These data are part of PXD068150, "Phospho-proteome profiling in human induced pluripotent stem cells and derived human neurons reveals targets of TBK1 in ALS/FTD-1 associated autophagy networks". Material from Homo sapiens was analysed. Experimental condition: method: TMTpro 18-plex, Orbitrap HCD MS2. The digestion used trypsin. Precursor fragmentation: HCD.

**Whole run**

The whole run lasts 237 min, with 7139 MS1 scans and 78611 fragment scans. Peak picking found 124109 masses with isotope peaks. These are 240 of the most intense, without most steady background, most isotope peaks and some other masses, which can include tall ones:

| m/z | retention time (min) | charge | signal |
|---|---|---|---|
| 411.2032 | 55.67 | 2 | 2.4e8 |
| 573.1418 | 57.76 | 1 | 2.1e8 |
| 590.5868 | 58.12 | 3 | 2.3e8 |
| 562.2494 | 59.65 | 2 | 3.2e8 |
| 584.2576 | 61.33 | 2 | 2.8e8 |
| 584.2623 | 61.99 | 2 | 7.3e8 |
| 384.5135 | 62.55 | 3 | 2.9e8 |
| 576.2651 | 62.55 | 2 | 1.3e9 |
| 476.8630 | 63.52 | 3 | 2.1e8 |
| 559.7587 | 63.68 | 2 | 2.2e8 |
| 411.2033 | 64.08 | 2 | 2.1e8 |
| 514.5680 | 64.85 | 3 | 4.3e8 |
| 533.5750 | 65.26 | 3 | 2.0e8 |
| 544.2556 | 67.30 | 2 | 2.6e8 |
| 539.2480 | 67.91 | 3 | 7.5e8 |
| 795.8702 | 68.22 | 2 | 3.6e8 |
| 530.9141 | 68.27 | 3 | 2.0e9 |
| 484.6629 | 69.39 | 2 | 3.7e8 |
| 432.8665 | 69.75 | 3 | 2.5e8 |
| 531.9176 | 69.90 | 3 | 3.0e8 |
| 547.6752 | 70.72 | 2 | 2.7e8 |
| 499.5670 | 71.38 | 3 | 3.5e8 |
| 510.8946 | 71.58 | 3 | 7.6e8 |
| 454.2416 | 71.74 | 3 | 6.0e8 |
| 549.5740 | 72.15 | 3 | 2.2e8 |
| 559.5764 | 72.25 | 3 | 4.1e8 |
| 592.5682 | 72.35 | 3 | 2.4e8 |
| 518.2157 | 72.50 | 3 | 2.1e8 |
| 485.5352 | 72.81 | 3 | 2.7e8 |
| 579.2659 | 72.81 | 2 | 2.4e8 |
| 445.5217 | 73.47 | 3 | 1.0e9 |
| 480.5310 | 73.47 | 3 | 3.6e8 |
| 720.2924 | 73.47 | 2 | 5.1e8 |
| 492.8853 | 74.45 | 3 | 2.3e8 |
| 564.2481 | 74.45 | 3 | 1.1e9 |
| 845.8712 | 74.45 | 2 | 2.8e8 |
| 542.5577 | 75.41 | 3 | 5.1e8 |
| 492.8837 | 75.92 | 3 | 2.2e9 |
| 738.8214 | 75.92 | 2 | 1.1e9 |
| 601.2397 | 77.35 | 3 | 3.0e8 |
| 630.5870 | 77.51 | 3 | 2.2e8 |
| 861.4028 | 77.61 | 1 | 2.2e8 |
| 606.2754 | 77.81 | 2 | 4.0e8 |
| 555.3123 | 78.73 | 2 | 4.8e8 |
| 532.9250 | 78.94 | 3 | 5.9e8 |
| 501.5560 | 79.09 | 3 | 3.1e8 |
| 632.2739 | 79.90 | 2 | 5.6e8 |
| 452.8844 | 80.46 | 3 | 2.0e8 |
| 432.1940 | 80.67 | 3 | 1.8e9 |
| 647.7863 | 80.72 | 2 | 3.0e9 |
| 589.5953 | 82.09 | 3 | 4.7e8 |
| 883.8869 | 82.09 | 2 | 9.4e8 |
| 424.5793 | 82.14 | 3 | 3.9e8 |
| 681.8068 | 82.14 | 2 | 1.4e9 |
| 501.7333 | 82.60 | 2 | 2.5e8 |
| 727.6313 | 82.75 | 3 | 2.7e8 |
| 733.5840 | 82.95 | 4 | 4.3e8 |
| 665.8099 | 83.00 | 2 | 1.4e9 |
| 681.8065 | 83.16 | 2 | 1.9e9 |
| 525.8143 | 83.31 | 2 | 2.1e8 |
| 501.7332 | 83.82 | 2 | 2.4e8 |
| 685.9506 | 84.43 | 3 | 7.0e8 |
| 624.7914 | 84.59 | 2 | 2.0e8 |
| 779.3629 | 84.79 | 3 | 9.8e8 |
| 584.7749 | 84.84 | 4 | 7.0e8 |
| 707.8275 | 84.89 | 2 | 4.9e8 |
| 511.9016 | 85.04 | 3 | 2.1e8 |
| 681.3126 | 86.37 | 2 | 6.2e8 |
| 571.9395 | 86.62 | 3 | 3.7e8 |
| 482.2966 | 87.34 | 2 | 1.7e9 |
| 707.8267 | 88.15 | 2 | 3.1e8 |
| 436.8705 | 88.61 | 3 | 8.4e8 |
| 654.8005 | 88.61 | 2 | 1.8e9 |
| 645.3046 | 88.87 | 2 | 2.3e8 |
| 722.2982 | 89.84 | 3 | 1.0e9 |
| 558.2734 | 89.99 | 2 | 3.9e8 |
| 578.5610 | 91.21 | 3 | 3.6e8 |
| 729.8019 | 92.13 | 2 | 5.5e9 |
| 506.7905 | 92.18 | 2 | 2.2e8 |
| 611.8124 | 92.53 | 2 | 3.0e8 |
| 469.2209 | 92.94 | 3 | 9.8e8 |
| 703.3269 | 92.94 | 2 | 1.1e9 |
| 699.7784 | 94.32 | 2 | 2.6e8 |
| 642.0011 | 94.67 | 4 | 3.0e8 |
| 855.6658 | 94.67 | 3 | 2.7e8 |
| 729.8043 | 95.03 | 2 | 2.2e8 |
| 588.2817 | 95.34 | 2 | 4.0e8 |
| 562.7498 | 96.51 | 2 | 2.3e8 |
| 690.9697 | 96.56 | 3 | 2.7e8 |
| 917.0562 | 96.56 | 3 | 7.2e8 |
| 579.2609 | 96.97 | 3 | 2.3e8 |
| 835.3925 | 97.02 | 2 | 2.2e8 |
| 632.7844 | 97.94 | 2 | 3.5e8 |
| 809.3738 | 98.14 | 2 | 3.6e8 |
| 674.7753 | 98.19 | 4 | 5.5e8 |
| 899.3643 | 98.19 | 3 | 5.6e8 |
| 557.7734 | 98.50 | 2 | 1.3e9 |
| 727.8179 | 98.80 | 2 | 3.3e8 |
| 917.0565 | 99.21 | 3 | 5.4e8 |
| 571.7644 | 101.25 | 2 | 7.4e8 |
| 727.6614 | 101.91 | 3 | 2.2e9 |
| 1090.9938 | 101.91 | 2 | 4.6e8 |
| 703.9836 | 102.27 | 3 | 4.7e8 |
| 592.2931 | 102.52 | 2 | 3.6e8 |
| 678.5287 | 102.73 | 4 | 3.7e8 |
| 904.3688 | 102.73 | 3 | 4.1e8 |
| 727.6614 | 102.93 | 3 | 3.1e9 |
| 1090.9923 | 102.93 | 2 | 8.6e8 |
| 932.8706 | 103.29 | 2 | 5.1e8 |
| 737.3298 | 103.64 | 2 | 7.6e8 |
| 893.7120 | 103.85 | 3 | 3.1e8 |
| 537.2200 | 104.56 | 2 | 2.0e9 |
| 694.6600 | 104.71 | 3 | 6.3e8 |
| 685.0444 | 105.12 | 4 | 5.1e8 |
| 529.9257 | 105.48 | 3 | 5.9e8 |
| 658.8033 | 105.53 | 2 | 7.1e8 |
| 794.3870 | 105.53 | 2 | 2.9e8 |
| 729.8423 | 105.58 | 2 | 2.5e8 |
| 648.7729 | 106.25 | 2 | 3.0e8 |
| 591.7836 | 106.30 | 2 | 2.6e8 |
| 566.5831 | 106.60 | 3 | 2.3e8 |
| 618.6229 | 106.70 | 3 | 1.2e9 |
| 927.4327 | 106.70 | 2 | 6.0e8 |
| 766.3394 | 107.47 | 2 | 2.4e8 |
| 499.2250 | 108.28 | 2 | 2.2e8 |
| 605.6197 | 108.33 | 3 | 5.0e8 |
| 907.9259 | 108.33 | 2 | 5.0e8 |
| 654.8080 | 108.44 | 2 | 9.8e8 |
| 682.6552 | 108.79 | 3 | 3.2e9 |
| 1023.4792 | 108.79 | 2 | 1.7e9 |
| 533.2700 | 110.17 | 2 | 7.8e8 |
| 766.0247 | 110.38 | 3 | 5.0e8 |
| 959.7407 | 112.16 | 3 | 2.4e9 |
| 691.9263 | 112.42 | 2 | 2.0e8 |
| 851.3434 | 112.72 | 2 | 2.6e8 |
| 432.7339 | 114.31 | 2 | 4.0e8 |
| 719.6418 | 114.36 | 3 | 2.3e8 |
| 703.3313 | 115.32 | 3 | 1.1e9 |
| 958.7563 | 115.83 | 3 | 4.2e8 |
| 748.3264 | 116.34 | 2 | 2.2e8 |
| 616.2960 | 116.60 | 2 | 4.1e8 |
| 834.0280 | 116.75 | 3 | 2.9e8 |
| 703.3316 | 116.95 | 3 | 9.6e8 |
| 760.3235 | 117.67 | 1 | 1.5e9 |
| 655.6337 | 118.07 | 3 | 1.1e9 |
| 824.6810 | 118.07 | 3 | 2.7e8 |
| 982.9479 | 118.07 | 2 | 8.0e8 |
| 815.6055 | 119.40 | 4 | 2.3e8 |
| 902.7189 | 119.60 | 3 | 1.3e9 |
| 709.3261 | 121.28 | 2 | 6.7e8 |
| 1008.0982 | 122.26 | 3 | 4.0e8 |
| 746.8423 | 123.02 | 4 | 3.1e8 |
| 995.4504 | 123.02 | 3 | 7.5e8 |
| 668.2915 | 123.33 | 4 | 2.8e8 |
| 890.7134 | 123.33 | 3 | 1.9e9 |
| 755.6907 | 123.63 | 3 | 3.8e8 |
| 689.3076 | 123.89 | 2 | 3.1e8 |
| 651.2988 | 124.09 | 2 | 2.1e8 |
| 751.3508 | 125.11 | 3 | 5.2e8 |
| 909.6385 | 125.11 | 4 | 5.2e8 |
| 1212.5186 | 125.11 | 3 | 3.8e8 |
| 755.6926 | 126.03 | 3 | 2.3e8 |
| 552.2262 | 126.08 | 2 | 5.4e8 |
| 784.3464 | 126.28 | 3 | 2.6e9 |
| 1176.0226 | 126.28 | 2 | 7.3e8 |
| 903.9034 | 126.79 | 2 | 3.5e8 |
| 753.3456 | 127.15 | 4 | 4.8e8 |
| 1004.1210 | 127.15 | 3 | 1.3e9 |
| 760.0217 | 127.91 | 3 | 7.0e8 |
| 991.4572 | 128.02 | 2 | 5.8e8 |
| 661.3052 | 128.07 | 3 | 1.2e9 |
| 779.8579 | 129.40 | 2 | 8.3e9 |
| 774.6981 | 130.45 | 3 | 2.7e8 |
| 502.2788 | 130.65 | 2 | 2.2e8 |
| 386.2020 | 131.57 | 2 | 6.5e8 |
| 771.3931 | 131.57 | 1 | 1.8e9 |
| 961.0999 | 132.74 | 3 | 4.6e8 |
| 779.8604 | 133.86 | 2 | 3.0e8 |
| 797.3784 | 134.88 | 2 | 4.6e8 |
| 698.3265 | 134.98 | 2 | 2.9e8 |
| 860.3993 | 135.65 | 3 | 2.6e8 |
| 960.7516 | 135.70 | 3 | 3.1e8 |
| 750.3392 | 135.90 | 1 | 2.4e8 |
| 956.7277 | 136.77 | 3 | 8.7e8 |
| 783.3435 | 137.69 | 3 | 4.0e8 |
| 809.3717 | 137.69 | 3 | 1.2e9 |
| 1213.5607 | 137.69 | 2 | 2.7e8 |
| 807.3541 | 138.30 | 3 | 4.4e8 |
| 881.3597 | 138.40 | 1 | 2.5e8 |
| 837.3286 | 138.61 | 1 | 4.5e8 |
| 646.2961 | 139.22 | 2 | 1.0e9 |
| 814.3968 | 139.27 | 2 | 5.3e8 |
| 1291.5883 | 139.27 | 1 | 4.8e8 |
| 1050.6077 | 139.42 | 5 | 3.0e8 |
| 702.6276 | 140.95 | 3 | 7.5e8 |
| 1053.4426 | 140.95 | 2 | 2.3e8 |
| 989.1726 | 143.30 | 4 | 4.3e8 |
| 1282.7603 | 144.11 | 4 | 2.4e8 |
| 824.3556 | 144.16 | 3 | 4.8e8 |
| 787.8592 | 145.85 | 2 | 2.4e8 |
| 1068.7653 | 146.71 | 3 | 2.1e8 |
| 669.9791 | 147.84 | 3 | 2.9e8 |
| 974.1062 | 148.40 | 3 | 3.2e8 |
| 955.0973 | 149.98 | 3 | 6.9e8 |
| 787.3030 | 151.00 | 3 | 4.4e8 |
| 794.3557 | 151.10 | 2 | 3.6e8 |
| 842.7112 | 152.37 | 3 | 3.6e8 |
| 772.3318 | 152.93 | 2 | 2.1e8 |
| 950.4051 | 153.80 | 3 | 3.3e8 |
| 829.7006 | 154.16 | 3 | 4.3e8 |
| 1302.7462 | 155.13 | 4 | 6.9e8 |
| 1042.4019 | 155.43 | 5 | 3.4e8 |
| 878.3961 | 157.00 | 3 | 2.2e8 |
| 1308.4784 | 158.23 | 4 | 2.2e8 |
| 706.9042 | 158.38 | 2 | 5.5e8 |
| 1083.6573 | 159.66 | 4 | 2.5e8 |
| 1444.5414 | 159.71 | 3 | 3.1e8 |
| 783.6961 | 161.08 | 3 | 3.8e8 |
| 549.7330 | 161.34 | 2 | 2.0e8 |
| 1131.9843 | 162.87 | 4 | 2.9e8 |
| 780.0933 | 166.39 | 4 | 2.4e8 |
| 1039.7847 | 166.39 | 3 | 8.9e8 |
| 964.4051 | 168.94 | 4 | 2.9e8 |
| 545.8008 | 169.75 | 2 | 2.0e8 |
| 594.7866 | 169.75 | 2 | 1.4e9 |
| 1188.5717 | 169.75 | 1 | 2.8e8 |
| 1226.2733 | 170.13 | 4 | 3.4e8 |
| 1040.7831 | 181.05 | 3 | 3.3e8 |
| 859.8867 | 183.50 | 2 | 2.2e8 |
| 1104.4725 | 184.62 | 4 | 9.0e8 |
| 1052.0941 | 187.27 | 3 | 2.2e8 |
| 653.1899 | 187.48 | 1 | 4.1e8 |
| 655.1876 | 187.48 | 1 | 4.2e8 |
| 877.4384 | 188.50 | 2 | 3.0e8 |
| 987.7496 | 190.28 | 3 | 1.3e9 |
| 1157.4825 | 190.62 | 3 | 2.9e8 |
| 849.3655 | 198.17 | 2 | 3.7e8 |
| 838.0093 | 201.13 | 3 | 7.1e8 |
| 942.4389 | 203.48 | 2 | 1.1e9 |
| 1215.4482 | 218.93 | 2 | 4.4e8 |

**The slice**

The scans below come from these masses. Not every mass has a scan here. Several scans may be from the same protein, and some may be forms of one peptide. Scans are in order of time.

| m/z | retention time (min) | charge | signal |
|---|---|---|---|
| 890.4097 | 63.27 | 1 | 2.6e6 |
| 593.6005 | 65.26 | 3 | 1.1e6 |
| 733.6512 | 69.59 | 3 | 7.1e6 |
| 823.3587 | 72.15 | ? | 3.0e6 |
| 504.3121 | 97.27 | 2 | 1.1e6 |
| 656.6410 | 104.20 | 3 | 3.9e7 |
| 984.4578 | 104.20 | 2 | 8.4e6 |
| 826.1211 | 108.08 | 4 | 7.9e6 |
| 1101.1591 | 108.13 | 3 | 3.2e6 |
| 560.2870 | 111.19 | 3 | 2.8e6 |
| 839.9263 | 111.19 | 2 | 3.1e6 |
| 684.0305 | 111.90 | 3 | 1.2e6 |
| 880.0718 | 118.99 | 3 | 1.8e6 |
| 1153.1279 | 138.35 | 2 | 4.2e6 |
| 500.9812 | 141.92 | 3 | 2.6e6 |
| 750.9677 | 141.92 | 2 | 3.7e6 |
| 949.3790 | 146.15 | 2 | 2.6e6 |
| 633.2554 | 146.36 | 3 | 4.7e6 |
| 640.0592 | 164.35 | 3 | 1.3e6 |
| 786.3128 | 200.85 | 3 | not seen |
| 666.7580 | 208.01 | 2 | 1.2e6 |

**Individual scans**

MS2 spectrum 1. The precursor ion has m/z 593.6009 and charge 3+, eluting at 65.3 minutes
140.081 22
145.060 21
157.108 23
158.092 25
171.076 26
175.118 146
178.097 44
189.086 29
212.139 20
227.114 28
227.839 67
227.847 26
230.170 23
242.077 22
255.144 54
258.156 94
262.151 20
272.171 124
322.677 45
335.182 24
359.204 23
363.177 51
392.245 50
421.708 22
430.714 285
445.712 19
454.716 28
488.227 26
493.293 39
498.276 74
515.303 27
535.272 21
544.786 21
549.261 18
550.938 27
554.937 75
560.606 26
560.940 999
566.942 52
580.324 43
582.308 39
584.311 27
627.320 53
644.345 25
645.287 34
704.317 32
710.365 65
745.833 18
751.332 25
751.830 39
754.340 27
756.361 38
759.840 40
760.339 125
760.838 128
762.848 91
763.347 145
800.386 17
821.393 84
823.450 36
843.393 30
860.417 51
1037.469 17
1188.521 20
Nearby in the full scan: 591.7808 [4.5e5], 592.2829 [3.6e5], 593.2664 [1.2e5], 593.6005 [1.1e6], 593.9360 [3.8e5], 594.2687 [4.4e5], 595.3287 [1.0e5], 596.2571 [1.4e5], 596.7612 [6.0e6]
Assignments:
175.118	y1
272.171	y2
515.303	y4
258.156	y4²⁺
644.345	y5
322.677	y5²⁺
860.417	y7
430.714	y7²⁺
488.227	y8²⁺
392.245	b1
493.293	b2
580.324	b3
157.108	y1-H2O
158.092	y1-NH3
255.144	y2-NH3
498.276	y4-NH3
627.320	y5-NH3
756.361	y6-NH3
843.393	y7-NH3
421.708	y7-H2O²⁺
1188.521	y11-H3PO4
645.287	y12-H3PO4²⁺
821.393	b6-H3PO4
1037.469	b8-H3PO4
560.940	prec-H3PO4³⁺
145.060	internal SG
171.076	internal TS-H2O
189.086	internal TS
Top hit: [TMTpro]-STSGS[Phospho]DSEESRPR (90%); else [TMTpro]-STS[Phospho]GSDSEESRPR (5%)
The fragments leave the site open.
Protein: Tonsoku-like protein (TONSL, Q96HA7)

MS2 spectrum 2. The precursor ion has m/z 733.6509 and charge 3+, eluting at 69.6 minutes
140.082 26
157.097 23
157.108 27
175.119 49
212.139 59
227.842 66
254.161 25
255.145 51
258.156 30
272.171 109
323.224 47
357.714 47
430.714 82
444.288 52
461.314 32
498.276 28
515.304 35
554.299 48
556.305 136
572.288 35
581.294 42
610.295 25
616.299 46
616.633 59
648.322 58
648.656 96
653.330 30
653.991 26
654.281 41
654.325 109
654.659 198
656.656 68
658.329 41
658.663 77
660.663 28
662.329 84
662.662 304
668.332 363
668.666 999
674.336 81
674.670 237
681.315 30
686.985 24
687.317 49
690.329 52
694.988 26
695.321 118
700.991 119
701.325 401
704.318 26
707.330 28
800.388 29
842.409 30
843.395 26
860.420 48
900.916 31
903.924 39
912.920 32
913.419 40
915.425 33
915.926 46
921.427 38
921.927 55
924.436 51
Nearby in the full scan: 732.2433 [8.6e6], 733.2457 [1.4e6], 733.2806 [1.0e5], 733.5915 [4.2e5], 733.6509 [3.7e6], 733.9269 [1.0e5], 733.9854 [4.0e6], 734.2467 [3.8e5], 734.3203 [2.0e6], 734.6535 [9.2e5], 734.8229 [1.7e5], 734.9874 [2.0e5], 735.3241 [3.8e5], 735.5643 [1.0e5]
Assignments:
175.119	y1
272.171	y2
515.304	y4
258.156	y4²⁺
860.420	y7
430.714	y7²⁺
461.314	b1
157.108	y1-H2O
254.161	y2-H2O
255.145	y2-NH3
498.276	y4-NH3
842.409	y7-H2O
843.395	y7-NH3
357.714	b4-H3PO4²⁺
700.991	prec-H3PO4³⁺
Top hit: [TMTpro]-RPSS[Phospho]TSGS[Phospho]DSEESRPR (20%); else [TMTpro]-RPS[Phospho]STSGS[Phospho]DSEESRPR (20%); else [TMTpro]-RPSS[Phospho]TS[Phospho]GSDSEESRPR (15%); else [TMTpro]-RPS[Phospho]STS[Phospho]GSDSEESRPR (15%)
The fragments leave the site open.
Protein: Tonsoku-like protein (TONSL, Q96HA7), if the peptide is right

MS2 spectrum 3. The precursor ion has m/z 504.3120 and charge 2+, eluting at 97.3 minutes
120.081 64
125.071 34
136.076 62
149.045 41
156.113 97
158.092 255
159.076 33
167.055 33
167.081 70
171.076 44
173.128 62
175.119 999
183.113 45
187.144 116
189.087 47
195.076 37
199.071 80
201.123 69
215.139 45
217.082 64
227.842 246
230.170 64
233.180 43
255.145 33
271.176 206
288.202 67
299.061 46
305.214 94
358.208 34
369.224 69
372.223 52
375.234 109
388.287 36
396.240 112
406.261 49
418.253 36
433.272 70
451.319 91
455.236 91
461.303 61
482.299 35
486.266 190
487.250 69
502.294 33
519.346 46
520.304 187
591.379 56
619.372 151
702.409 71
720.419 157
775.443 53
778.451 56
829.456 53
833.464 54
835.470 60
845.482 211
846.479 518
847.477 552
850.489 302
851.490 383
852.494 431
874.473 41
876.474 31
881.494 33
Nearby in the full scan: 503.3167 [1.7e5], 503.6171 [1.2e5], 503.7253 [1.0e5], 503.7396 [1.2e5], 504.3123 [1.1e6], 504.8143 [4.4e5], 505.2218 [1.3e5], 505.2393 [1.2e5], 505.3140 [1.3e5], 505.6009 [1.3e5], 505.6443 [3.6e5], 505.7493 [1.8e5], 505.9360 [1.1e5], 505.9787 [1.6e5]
Assignments:
175.119	y1
288.202	y2
433.272	b2
520.304	b3
619.372	b4
720.419	b5
158.092	y1-NH3
271.176	y2-NH3
372.223	y3-NH3
502.294	b3-H2O
702.409	b5-H2O
591.379	a4
305.214	whole tag
Top hit: [TMTpro]-GASVTLR (95%)
Protein: Tonsoku-like protein (TONSL, Q96HA7)

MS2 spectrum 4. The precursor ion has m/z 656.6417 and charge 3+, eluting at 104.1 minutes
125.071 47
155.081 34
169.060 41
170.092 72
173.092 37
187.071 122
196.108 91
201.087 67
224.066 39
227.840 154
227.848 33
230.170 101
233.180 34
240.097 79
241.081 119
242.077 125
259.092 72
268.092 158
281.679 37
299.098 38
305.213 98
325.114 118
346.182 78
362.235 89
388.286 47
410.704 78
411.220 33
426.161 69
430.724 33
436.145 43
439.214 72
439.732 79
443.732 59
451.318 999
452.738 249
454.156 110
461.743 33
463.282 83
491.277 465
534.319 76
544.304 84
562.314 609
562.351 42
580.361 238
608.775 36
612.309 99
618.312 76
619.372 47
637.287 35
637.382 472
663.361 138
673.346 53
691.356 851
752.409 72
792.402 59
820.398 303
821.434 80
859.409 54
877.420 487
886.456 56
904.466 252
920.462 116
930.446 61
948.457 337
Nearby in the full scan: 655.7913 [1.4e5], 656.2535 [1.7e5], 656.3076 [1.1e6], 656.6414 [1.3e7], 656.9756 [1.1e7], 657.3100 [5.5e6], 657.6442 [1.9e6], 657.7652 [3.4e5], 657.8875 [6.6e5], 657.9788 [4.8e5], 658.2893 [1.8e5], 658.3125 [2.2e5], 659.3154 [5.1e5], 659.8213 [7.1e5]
Assignments:
451.318	y1
580.361	y2
637.382	y3
752.409	y4
362.235	b1
491.277	b2
562.314	b3
691.356	b4
820.398	b5
877.420	b6
948.457	b7
562.351	y2-H2O
281.679	y2-H2O²⁺
619.372	y3-H2O
821.434	y5-H3PO4
411.220	y5-H3PO4²⁺
461.743	y6-H3PO4²⁺
544.304	b3-H2O
673.346	b4-H2O
859.409	b6-H2O
930.446	b7-H2O
463.282	a2
534.319	a3
663.361	a4
792.402	a5
920.462	a7
155.081	internal AT-H2O
169.060	internal EG-H2O
173.092	internal AT
187.071	internal EG
201.087	internal EA
241.081	internal EE-H2O
259.092	internal EE
305.213	whole tag
Top hit: [TMTpro]-GEAEEGATS[Phospho]DGEK[TMTpro] (95%); else [TMTpro]-GEAEEGAT[Phospho]SDGEK[TMTpro] (5%)
The fragments leave the site open.
Protein: A-kinase anchor protein 12 (AKAP12, Q02952)

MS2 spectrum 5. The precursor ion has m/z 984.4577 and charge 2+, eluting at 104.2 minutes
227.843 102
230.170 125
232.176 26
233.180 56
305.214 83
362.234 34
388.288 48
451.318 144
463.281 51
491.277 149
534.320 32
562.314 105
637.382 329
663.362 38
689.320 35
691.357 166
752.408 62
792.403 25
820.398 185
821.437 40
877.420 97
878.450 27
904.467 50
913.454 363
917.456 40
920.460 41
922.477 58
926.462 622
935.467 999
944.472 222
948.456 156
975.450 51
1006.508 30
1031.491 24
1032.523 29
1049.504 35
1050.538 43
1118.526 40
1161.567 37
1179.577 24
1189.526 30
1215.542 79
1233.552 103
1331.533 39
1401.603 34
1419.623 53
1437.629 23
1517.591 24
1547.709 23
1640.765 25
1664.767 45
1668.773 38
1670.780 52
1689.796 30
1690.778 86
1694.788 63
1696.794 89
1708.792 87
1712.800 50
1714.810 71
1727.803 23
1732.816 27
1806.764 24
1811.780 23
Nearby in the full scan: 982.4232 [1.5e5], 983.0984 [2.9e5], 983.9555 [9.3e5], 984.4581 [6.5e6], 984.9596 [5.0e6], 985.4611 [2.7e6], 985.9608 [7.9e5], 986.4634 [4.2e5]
The same neutral mass as scan 4, in a different charge state and at about the same time. The peaks in common include scan 4's b3, b4, b5, b6, b7, y1, y3 and y4.
Assignments:
451.318	y1
637.382	y3
752.408	y4
362.234	b1
491.277	b2
562.314	b3
691.357	b4
820.398	b5
877.420	b6
948.456	b7
1049.504	b8
1331.533	b10
1517.591	b12
821.437	y5-H3PO4
922.477	y6-H3PO4
1050.538	y8-H3PO4
1179.577	y9-H3PO4
1031.491	b8-H2O
1118.526	b9-H3PO4
1233.552	b10-H3PO4
1419.623	b12-H3PO4
463.281	a2
534.320	a3
663.362	a4
792.403	a5
920.460	a7
935.467	prec-H3PO4²⁺
975.450	prec-H2O²⁺
305.214	whole tag
Top hit: [TMTpro]-GEAEEGATS[Phospho]DGEK[TMTpro] (98%)
Protein: A-kinase anchor protein 12 (AKAP12, Q02952)

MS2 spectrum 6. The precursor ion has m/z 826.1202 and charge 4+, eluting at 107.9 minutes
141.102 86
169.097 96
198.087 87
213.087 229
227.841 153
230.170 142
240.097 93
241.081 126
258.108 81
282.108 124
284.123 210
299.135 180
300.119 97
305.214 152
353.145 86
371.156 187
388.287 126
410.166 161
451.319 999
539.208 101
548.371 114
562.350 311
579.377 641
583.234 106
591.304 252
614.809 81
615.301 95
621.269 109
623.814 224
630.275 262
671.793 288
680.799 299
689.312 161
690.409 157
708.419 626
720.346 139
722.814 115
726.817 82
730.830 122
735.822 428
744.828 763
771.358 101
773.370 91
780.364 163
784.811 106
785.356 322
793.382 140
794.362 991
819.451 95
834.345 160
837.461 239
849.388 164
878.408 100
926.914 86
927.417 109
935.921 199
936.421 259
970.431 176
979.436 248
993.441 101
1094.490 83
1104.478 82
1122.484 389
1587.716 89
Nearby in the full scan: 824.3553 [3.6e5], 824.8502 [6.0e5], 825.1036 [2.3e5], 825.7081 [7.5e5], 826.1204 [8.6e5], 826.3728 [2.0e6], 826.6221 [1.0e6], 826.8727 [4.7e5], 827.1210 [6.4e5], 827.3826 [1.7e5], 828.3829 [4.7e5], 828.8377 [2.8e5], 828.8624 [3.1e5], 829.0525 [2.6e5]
Assignments:
451.319	y1
579.377	y2
708.419	y3
837.461	y4
591.304	b4
720.346	b5
849.388	b6
936.421	b7
993.441	b8
1122.484	b9
630.275	b10²⁺
680.799	b11²⁺
744.828	b12²⁺
1587.716	b13
794.362	b13²⁺
878.408	b15²⁺
935.921	b16²⁺
979.436	b17²⁺
562.350	y2-NH3
690.409	y3-H2O
819.451	y4-H2O
623.814	y8-H3PO4²⁺
1104.478	b9-H2O
621.269	b10-H2O²⁺
671.793	b11-H2O²⁺
735.822	b12-H2O²⁺
785.356	b13-H2O²⁺
926.914	b16-H2O²⁺
970.431	b17-H2O²⁺
1094.490	a9
141.102	internal PA-CO
169.097	internal PA
213.087	internal PD
240.097	internal QE-H2O
258.108	internal QE
282.108	internal DSP-H2O
284.123	internal PAD
300.119	internal DSP
371.156	internal PADS
583.234	internal PADSPD
305.214	whole tag
927.417	b16-H2O²⁺ 13C
Top hit: [TMTpro]-GGGDEESGEHTQVPADSPDS[Phospho]QEEQK[TMTpro] (85%); else [TMTpro]-GGGDEESGEHTQVPADS[Phospho]PDSQEEQK[TMTpro] (15%)
The fragments leave the site open.
Protein: A-kinase anchor protein 12 (AKAP12, Q02952)

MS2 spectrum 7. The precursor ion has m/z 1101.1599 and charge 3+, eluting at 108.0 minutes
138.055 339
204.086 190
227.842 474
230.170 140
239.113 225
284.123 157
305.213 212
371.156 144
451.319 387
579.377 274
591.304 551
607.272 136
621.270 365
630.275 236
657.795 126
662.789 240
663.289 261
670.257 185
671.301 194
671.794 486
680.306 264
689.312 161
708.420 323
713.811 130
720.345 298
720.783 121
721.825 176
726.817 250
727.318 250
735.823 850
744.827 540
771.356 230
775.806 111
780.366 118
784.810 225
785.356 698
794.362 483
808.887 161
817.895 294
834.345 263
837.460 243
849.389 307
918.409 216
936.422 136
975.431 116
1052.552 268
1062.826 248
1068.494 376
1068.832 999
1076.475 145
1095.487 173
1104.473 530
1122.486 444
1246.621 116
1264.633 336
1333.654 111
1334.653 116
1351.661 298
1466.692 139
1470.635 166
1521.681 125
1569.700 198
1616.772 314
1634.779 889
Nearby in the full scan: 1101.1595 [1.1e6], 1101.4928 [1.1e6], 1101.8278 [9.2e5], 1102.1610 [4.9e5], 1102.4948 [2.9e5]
The same neutral mass as scan 6, at another charge and at about the same time. A modification may sit on another residue here, which would move the fragments between the two sites. The peaks in common include that scan's b6, b7, b9, b10²⁺, y1, y2, y3 and y4.
Assignments:
451.319	y1
579.377	y2
708.420	y3
837.460	y4
1052.552	y6
1264.633	y8
1351.661	y9
1466.692	y10
1634.779	y12
817.895	y12²⁺
591.304	b4
720.345	b5
849.389	b6
936.422	b7
1122.486	b9
630.275	b10²⁺
720.783	b11²⁺
784.810	b12²⁺
834.345	b13²⁺
1246.621	y8-H2O
1333.654	y9-H2O
1616.772	y12-H2O
808.887	y12-H2O²⁺
975.431	b8-H2O
1104.473	b9-H2O
621.270	b10-H2O²⁺
671.794	b11-H3PO4²⁺
735.823	b12-H3PO4²⁺
775.806	b12-H2O²⁺
1569.700	b13-H3PO4
785.356	b13-H3PO4²⁺
1076.475	b19-H3PO4²⁺
1068.494	prec-H3PO4³⁺
1095.487	prec-NH3³⁺
284.123	internal PAD
371.156	internal PADS
305.213	whole tag
1068.832	prec-H3PO4³⁺ 13C
1334.653	y9-H2O 13C
Top hit: [TMTpro]-GGGDEESGEHT[Phospho]QVPADSPDSQEEQK[TMTpro] (70%); else [TMTpro]-GGGDEES[Phospho]GEHTQVPADSPDSQEEQK[TMTpro] (25%)
The fragments leave the site open.
Protein: A-kinase anchor protein 12 (AKAP12, Q02952)

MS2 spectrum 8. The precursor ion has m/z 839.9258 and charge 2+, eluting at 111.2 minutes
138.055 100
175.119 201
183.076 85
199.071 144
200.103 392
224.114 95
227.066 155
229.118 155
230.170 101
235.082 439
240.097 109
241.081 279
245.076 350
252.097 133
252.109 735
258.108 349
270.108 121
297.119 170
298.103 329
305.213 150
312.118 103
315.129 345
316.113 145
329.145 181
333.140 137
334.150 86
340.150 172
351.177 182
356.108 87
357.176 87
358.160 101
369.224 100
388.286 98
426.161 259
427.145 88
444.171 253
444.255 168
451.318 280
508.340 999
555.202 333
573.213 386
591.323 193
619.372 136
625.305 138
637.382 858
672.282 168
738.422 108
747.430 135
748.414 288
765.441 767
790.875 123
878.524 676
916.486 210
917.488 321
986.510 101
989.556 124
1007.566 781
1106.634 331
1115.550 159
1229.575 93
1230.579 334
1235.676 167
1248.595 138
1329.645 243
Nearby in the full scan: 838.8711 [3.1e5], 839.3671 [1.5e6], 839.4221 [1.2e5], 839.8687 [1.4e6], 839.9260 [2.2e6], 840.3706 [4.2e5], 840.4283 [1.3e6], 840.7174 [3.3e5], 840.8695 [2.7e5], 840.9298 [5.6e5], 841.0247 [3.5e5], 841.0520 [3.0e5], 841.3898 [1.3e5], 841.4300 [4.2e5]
Assignments:
451.318	y1
508.340	y2
637.382	y3
765.441	y4
878.524	y5
1007.566	y6
1106.634	y7
1235.676	y8
245.076	b2
316.113	b3
444.171	b4
573.213	b5
672.282	b6
619.372	y3-H2O
747.430	y4-H2O
748.414	y4-NH3
989.556	y6-H2O
227.066	b2-H2O
298.103	b3-H2O
426.161	b4-H2O
427.145	b4-NH3
555.202	b5-H2O
200.103	internal AQ
229.118	internal EV
240.097	internal QE-H2O
258.108	internal QE
315.129	internal DAQ
329.145	internal AQE
340.150	internal EVE-H2O
357.176	internal QEV
358.160	internal EVE
305.213	whole tag
Top hit: EDAQEVELQEGK[TMTpro] (99%)
Protein: A-kinase anchor protein 12 (AKAP12, Q02952)

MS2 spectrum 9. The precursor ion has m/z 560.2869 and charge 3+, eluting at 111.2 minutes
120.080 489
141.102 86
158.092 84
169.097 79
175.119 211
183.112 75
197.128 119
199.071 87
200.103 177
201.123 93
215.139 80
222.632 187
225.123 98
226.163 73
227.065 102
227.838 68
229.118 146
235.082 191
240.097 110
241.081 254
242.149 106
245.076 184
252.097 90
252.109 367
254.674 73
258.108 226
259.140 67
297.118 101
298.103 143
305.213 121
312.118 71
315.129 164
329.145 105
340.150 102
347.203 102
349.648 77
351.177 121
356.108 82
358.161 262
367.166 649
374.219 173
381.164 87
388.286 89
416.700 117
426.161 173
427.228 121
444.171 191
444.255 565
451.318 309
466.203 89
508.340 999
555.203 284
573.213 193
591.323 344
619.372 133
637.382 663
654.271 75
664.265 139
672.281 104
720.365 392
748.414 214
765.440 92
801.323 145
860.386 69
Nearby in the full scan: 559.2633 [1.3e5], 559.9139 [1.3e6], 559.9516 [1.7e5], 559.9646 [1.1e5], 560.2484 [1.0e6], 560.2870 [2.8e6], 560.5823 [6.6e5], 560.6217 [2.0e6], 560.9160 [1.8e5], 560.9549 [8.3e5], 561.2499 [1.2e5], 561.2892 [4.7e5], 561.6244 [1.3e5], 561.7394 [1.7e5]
The same neutral mass as scan 8, at another charge and at about the same time. Shared peaks include scan 8's b2, b4, b5, b6, y1, y2, y3 and y4.
Assignments:
451.318	y1
226.163	y1²⁺
508.340	y2
254.674	y2²⁺
637.382	y3
765.440	y4
245.076	b2
444.171	b4
573.213	b5
672.281	b6
801.323	b7
619.372	y3-H2O
748.414	y4-NH3
374.219	y4-H2O²⁺
227.065	b2-H2O
298.103	b3-H2O
426.161	b4-H2O
555.203	b5-H2O
654.271	b6-H2O
315.129	internal DAQ
329.145	internal AQE
340.150	internal EVE-H2O
358.161	internal EVE
305.213	whole tag
Top hit: EDAQEVELQEGK[TMTpro] (99%)
Protein: A-kinase anchor protein 12 (AKAP12, Q02952)

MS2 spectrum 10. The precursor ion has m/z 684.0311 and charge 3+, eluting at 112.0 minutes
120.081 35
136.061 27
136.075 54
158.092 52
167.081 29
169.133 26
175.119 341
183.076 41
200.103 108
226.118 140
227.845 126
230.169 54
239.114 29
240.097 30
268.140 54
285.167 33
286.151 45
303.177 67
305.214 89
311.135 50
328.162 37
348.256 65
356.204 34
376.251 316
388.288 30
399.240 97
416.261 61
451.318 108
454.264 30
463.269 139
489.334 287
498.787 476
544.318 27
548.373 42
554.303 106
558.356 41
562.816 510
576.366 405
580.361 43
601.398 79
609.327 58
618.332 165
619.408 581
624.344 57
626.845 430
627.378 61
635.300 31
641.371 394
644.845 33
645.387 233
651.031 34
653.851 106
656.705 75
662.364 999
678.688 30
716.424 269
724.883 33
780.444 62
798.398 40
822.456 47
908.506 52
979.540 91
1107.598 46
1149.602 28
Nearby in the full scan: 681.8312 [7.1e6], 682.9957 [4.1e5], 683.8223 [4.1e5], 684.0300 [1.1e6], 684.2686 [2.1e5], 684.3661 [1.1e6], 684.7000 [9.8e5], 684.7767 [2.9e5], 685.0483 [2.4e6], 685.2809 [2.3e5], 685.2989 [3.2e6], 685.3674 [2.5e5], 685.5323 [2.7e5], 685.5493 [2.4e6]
Assignments:
175.119	y1
303.177	y2
416.261	y3
544.318	y4
641.371	y5
399.240	y6²⁺
463.269	y7²⁺
498.787	y8²⁺
562.816	y9²⁺
626.845	y10²⁺
662.364	y11²⁺
376.251	b1
489.334	b2
576.366	b3
798.398	b5
158.092	y1-NH3
285.167	y2-H2O
286.151	y2-NH3
624.344	y5-NH3
780.444	y6-NH3
908.506	y7-NH3
979.540	y8-NH3
1107.598	y9-NH3
554.303	y9-NH3²⁺
618.332	y10-NH3²⁺
653.851	y11-NH3²⁺
558.356	b3-H2O
348.256	a1
548.373	a3
200.103	internal AQ
226.118	internal PQ
328.162	internal AQQ
356.204	internal AQR
305.214	whole tag
Top hit: [TMTpro]-ALSC[Trioxidation]AQQAQRPQLQR (90%)
Protein: Tonsoku-like protein (TONSL, Q96HA7)

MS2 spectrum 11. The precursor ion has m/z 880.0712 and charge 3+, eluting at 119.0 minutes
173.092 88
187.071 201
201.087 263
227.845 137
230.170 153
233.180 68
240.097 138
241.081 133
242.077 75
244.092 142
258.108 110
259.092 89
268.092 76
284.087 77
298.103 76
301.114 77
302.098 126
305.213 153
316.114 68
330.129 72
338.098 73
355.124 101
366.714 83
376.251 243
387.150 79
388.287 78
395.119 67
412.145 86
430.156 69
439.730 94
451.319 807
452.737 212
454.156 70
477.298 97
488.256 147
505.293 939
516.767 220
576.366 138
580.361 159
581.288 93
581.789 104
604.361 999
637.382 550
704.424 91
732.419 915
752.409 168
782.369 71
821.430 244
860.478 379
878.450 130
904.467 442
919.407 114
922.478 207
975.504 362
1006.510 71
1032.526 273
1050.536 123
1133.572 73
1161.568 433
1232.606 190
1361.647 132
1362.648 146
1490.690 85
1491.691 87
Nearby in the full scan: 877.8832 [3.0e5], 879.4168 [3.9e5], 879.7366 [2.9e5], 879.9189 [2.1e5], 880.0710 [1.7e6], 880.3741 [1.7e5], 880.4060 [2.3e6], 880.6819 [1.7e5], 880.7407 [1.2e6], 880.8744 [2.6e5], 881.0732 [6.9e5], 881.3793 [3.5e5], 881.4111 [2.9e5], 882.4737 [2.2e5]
Relative to scan 4, this peptide measures about 670.29 Da heavier. Shared peaks include that scan's y1, y2, y3 and y4. Moved by the same mass: scan 4's b1 to 1032.526 (b7 here), b2 to 1161.568 (b8 here), b3 to 1232.606 (b9 here), b4 to 1361.647 (b10 here), b5 to 1490.690 (b11 here).
Assignments:
451.319	y1
580.361	y2
637.382	y3
752.409	y4
919.407	y5
376.251	b1
505.293	b2
604.361	b3
732.419	b4
860.478	b5
975.504	b6
1032.526	b7
1161.568	b8
1232.606	b9
1361.647	b10
1490.690	b11
821.430	y5-H3PO4
922.478	y6-H3PO4
1050.536	y8-H3PO4
477.298	a2
576.366	a3
704.424	a4
1133.572	a8
173.092	internal AT
187.071	internal GE
201.087	internal EA
240.097	internal GEA-H2O
241.081	internal EE-H2O
244.092	internal QD
258.108	internal GEA
259.092	internal EE
284.087	internal DGE-H2O
298.103	internal EEG-H2O
301.114	internal QDG
302.098	internal DGE
316.114	internal EEG
330.129	internal EAE
387.150	internal GEAE
430.156	internal QDGE
305.213	whole tag
1362.648	b10 13C
1491.691	b11 13C
Top hit: [TMTpro]-AEVQQDGEAEEGATS[Phospho]DGEK[TMTpro] (98%)
Protein: A-kinase anchor protein 12 (AKAP12, Q02952)

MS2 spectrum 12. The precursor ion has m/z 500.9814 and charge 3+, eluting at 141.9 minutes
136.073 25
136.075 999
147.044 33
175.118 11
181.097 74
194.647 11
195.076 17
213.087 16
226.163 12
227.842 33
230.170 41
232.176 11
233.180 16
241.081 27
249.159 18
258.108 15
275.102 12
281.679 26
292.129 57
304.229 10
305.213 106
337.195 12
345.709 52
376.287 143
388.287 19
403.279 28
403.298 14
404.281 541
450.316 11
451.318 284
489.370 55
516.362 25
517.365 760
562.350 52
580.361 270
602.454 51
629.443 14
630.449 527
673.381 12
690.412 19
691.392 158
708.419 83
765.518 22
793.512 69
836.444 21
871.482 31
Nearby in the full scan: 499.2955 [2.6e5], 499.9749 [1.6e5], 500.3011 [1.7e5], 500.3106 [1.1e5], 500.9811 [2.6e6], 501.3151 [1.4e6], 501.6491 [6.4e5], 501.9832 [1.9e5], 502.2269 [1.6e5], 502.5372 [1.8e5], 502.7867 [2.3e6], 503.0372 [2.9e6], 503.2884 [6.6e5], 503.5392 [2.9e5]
Assignments:
451.318	y1
226.163	y1²⁺
580.361	y2
708.419	y3
871.482	y4
404.281	b1
517.365	b2
630.449	b3
793.512	b4
562.350	y2-H2O
281.679	y2-H2O²⁺
690.412	y3-H2O
691.392	y3-NH3
345.709	y3-H2O²⁺
376.287	a1
489.370	a2
602.454	a3
765.518	a4
258.108	internal QE
292.129	internal YQ
136.075	immonium Y
305.213	whole tag
Top hit: [TMTpro]-VIIYQEK[TMTpro] (99%)
Protein: Poly(U)-binding-splicing factor PUF60 (PUF60, Q9UHX1)

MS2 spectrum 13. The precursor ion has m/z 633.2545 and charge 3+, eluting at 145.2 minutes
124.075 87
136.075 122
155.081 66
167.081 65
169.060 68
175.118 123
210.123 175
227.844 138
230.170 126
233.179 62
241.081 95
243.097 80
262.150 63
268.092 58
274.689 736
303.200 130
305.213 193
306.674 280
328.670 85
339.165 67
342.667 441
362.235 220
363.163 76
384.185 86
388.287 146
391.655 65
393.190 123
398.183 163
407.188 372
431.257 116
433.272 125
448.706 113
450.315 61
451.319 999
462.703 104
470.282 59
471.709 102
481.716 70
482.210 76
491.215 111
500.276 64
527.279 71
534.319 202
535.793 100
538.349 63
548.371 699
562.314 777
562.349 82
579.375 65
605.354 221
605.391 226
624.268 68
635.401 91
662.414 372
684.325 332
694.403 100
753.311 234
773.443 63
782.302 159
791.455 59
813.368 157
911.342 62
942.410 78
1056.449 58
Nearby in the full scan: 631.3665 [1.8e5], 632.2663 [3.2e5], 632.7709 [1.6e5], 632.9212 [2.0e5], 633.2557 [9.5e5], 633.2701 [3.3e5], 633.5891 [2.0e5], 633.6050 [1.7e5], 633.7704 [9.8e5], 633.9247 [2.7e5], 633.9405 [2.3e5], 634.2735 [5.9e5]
Assignments:
451.319	y1
548.371	y2
274.689	y2²⁺
605.391	y3
303.200	y3²⁺
662.414	y4
791.455	y5
362.235	b1
773.443	y5-H2O
431.257	b2-H3PO4
305.213	whole tag
Top hit: [TMTpro]-GS[Phospho]S[Phospho]S[Phospho]DEEGGPK[TMTpro] (95%)
Protein: A-kinase anchor protein 12 (AKAP12, Q02952)

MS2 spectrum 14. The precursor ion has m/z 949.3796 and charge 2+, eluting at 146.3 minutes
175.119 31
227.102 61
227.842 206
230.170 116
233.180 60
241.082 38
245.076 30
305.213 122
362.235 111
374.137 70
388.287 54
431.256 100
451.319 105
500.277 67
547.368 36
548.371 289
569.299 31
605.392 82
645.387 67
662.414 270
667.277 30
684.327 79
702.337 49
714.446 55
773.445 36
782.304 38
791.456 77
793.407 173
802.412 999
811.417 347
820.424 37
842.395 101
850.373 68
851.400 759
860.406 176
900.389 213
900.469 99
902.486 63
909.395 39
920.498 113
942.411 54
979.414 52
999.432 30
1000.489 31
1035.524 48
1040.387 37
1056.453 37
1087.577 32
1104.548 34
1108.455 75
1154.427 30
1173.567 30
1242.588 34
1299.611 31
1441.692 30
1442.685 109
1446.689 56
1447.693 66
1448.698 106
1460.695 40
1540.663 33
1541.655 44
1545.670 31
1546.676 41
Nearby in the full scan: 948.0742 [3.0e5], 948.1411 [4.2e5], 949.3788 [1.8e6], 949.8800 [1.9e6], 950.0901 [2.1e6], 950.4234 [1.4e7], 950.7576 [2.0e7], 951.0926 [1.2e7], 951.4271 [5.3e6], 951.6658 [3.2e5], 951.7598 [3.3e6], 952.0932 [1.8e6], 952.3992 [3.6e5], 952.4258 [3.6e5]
Same neutral mass as scan 13, in a different charge state. The peaks in common include scan 13's b1, y1, y2, y3, y4 and y5.
Assignments:
451.319	y1
548.371	y2
605.392	y3
662.414	y4
791.456	y5
920.498	y6
1035.524	y7
362.235	b1
645.387	y4-NH3
773.445	y5-H2O
902.486	y6-H2O
1104.548	y8-H3PO4
431.256	b2-H3PO4
900.389	prec-H3PO4²⁺
305.213	whole tag
Top hit: [TMTpro]-GS[Phospho]S[Phospho]S[Phospho]DEEGGPK[TMTpro] (99%)
Protein: A-kinase anchor protein 12 (AKAP12, Q02952)

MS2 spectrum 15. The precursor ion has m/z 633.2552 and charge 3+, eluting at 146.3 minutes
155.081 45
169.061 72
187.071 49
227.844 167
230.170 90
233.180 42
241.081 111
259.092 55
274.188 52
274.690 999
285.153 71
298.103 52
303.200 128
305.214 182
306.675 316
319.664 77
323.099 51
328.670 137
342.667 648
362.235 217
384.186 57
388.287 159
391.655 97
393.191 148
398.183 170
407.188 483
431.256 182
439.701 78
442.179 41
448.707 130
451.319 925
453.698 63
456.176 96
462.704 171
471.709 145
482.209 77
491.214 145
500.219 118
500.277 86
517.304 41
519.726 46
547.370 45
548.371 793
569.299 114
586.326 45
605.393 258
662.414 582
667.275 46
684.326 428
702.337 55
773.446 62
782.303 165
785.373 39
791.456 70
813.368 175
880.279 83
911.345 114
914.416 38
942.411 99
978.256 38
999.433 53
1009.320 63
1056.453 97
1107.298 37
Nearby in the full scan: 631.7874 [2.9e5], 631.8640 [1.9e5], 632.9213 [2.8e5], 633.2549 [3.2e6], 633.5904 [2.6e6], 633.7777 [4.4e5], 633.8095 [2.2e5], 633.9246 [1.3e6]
Same neutral mass as scan 14, in a different charge state and at about the same time. Recurring here: that scan's b1, y1, y2, y3, y4 and y5.
Assignments:
451.319	y1
548.371	y2
274.690	y2²⁺
605.393	y3
303.200	y3²⁺
662.414	y4
791.456	y5
362.235	b1
978.256	b5
1107.298	b6
773.446	y5-H2O
431.256	b2-H3PO4
880.279	b5-H3PO4
1009.320	b6-H3PO4
155.081	internal GP
169.061	internal EG-H2O
187.071	internal EG
241.081	internal EE-H2O
259.092	internal EE
305.214	whole tag
Top hit: [TMTpro]-GS[Phospho]S[Phospho]S[Phospho]DEEGGPK[TMTpro] (99%)
Protein: A-kinase anchor protein 12 (AKAP12, Q02952)

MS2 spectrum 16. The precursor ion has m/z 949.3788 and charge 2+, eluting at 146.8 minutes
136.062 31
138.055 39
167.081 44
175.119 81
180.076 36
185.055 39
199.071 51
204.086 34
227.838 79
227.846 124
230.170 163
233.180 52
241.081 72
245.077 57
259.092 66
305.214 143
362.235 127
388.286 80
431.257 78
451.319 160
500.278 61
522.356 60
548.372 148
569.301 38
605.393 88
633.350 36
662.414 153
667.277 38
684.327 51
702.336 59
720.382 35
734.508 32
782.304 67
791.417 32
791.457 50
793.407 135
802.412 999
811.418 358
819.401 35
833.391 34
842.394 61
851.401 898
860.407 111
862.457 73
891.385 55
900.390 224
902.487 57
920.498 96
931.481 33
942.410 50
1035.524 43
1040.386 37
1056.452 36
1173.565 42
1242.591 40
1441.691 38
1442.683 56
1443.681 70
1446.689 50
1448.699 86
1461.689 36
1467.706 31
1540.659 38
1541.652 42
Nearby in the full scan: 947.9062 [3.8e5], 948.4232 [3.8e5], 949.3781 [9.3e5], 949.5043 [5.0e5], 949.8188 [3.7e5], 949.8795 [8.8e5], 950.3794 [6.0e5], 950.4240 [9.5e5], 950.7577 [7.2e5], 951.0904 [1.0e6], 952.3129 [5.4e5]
Same neutral mass as scan 15, at another charge and at about the same time. The peaks in common include scan 15's b1, y1, y2, y3, y4 and y5.
Assignments:
451.319	y1
548.372	y2
605.393	y3
662.414	y4
791.457	y5
920.498	y6
1035.524	y7
362.235	b1
902.487	y6-H2O
431.257	b2-H3PO4
900.390	prec-H3PO4²⁺
305.214	whole tag
Top hit: [TMTpro]-GS[Phospho]S[Phospho]S[Phospho]DEEGGPK[TMTpro] (99%)
Protein: A-kinase anchor protein 12 (AKAP12, Q02952)

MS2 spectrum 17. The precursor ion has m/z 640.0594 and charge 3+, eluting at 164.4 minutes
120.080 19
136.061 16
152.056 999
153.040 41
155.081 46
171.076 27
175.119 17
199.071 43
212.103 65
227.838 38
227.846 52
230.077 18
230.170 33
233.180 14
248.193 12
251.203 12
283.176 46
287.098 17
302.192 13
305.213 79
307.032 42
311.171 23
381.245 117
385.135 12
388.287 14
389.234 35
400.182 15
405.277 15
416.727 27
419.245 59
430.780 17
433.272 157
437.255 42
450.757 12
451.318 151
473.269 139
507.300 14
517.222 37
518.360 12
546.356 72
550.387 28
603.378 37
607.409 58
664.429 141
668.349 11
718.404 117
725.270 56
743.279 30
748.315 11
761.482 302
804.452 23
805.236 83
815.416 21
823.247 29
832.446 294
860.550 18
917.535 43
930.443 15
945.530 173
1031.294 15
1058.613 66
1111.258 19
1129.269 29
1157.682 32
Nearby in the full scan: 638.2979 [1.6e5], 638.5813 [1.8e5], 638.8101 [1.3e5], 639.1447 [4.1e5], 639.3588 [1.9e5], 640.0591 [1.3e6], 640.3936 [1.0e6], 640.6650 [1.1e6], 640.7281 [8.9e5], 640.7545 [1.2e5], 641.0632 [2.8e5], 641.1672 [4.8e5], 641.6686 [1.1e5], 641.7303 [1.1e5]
Assignments:
451.318	y1
550.387	y2
607.409	y3
664.429	y4
761.482	y5
381.245	y5²⁺
860.550	y6
430.780	y6²⁺
433.272	b1
546.356	b2
603.378	b3
718.404	b4
832.446	b5
945.530	b6
1058.613	b7
1157.682	b8
815.416	b5-NH3
405.277	a1
518.360	a2
804.452	a5
917.535	a6
155.081	internal PG
212.103	internal PGG
230.077	internal DN
287.098	internal GDN
311.171	internal VPGG
400.182	internal IGDN
305.213	whole tag
Top hit: [TMTpro]-QIGDNLIVPGGVK[TMTpro] (99%)
Protein: Isoform LCRMP-4 of Dihydropyrimidinase-related protein 3 (DPYSL3, Q14195-2) (or a close relative)

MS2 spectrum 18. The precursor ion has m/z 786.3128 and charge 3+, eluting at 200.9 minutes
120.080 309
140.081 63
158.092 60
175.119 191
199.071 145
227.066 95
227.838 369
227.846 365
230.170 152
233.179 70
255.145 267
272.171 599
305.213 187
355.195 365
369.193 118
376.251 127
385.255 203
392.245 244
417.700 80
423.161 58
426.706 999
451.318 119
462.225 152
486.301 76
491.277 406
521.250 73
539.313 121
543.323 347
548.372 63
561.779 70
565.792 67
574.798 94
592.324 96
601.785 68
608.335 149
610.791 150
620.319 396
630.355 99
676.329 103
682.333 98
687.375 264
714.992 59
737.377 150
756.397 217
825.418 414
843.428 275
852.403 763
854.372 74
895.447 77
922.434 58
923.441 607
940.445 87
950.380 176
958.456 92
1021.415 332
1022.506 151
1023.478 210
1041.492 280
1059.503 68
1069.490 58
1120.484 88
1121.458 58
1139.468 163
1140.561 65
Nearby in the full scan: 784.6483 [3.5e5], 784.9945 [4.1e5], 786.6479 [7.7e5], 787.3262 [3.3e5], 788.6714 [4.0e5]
Assignments:
175.119	y1
272.171	y2
385.255	y3
486.301	y4
543.323	y5
630.355	y6
687.375	y7
854.372	y8
392.245	b1
539.313	b2
950.380	b5
1021.415	b6
1120.484	b7
158.092	y1-NH3
255.145	y2-NH3
756.397	y8-H3PO4
843.428	y9-H3PO4
958.456	y10-H3PO4
1139.468	y11-H3PO4
608.335	b3-H3PO4
737.377	b4-H3PO4
852.403	b5-H3PO4
923.441	b6-H3PO4
1022.506	b7-H3PO4
120.080	immonium F
305.213	whole tag
Top hit: [TMTpro]-SFS[Phospho]EDAVT[Phospho]DSS[Phospho]GSGTLPR (95%)
Protein: Inverted formin-2 (INF2, Q27J81)

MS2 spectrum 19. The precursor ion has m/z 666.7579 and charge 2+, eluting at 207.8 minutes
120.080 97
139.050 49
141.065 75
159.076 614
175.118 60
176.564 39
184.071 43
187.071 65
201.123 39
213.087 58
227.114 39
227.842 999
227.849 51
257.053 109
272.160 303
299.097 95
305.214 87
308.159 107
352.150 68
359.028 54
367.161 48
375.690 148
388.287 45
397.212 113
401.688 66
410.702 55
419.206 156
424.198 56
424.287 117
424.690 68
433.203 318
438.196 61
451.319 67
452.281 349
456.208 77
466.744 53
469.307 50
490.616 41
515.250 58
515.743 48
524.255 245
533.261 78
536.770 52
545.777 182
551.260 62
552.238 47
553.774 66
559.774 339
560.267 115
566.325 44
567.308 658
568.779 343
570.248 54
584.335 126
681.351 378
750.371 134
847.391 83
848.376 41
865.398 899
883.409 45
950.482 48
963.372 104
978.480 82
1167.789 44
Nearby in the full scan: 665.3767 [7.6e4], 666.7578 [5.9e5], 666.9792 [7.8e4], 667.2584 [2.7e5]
Assignments:
257.053	y2
452.281	b1
567.308	b2
681.351	b3
963.372	b5
159.076	y2-H3PO4
272.160	y3-H3PO4
750.371	b4-H3PO4
865.398	b5-H3PO4
978.480	b6-H3PO4
424.287	a1
120.080	immonium F
305.214	whole tag
Top hit: [TMTpro]-FDNS[Phospho]DLS[Phospho]A (99%)
Protein: Poly(U)-binding-splicing factor PUF60 (PUF60, Q9UHX1)

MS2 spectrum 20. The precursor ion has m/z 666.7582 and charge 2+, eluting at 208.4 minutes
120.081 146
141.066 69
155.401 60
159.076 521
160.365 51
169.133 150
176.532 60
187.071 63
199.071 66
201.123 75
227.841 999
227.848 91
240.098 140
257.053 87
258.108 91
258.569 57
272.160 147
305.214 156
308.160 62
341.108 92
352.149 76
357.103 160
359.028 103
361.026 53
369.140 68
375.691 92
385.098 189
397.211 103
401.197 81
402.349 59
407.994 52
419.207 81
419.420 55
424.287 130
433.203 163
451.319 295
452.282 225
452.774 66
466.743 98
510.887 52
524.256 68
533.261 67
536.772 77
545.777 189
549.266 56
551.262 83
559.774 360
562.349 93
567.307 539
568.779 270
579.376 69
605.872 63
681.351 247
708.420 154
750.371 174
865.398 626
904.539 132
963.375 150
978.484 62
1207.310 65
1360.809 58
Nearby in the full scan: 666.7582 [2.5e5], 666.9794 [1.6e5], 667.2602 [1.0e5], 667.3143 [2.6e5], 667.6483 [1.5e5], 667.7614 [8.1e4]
Same precursor as scan 19. The peaks in common include that scan's b1, b2, b3, b5 and y2.
Assignments:
257.053	y2
452.282	b1
567.307	b2
681.351	b3
963.375	b5
159.076	y2-H3PO4
272.160	y3-H3PO4
750.371	b4-H3PO4
865.398	b5-H3PO4
978.484	b6-H3PO4
424.287	a1
120.081	immonium F
305.214	whole tag
Top hit: [TMTpro]-FDNS[Phospho]DLS[Phospho]A (99%)
Protein: Poly(U)-binding-splicing factor PUF60 (PUF60, Q9UHX1)

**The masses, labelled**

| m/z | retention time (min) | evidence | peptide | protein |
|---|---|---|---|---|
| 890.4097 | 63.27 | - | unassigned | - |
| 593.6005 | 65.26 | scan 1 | [TMTpro]-STSGS[Phospho]DSEESRPR (site uncertain) | TONSL |
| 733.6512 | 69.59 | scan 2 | [TMTpro]-RPSS[Phospho]TSGS[Phospho]DSEESRPR (only a guess) | TONSL, if the peptide is right |
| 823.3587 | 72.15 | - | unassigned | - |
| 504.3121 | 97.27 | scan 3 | [TMTpro]-GASVTLR | TONSL |
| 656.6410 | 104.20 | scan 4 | [TMTpro]-GEAEEGATS[Phospho]DGEK[TMTpro] (site uncertain) | AKAP12 |
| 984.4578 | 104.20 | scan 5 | [TMTpro]-GEAEEGATS[Phospho]DGEK[TMTpro] | AKAP12 |
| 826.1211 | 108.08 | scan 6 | [TMTpro]-GGGDEESGEHTQVPADSPDS[Phospho]QEEQK[TMTpro] (site uncertain) | AKAP12 |
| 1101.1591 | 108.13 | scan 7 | [TMTpro]-GGGDEESGEHT[Phospho]QVPADSPDSQEEQK[TMTpro] (site uncertain) | AKAP12 |
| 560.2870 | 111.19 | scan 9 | EDAQEVELQEGK[TMTpro] | AKAP12 |
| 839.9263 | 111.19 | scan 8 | EDAQEVELQEGK[TMTpro] | AKAP12 |
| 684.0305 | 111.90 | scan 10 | [TMTpro]-ALSC[Trioxidation]AQQAQRPQLQR | TONSL |
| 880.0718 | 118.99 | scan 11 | [TMTpro]-AEVQQDGEAEEGATS[Phospho]DGEK[TMTpro] | AKAP12 |
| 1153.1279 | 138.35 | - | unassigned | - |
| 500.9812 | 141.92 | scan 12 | [TMTpro]-VIIYQEK[TMTpro] | PUF60 |
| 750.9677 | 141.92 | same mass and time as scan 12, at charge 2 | [TMTpro]-VIIYQEK[TMTpro] | PUF60 |
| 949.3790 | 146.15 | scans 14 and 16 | [TMTpro]-GS[Phospho]S[Phospho]S[Phospho]DEEGGPK[TMTpro] | AKAP12 |
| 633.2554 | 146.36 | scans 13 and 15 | [TMTpro]-GS[Phospho]S[Phospho]S[Phospho]DEEGGPK[TMTpro] | AKAP12 |
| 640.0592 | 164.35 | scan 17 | [TMTpro]-QIGDNLIVPGGVK[TMTpro] | DPYSL3 (or a close relative) |
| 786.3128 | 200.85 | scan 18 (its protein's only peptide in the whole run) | [TMTpro]-SFS[Phospho]EDAVT[Phospho]DSS[Phospho]GSGTLPR | INF2 (rests on one peptide) |
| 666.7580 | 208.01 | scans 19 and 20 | [TMTpro]-FDNS[Phospho]DLS[Phospho]A | PUF60 |

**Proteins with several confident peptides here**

- Scans 1, 3 and 10: 3 peptides of Tonsoku-like protein (TONSL, Q96HA7). These scans cover residues 417-431, 621-627 and 861-873 of its 1378 residues. Scan 2 may belong here too.
- Scans 4, 5, 6, 7, 8, 9, 11, 13, 14, 15 and 16: 5 peptides of A-kinase anchor protein 12 (AKAP12, Q02952). These scans cover residues 538-562, 584-602, 695-705 and 1739-1750 of its 1782 residues.
- Scans 12, 19 and 20: 2 peptides of Poly(U)-binding-splicing factor PUF60 (PUF60, Q9UHX1). These scans cover residues 496-502 and 552-559 of its 559 residues.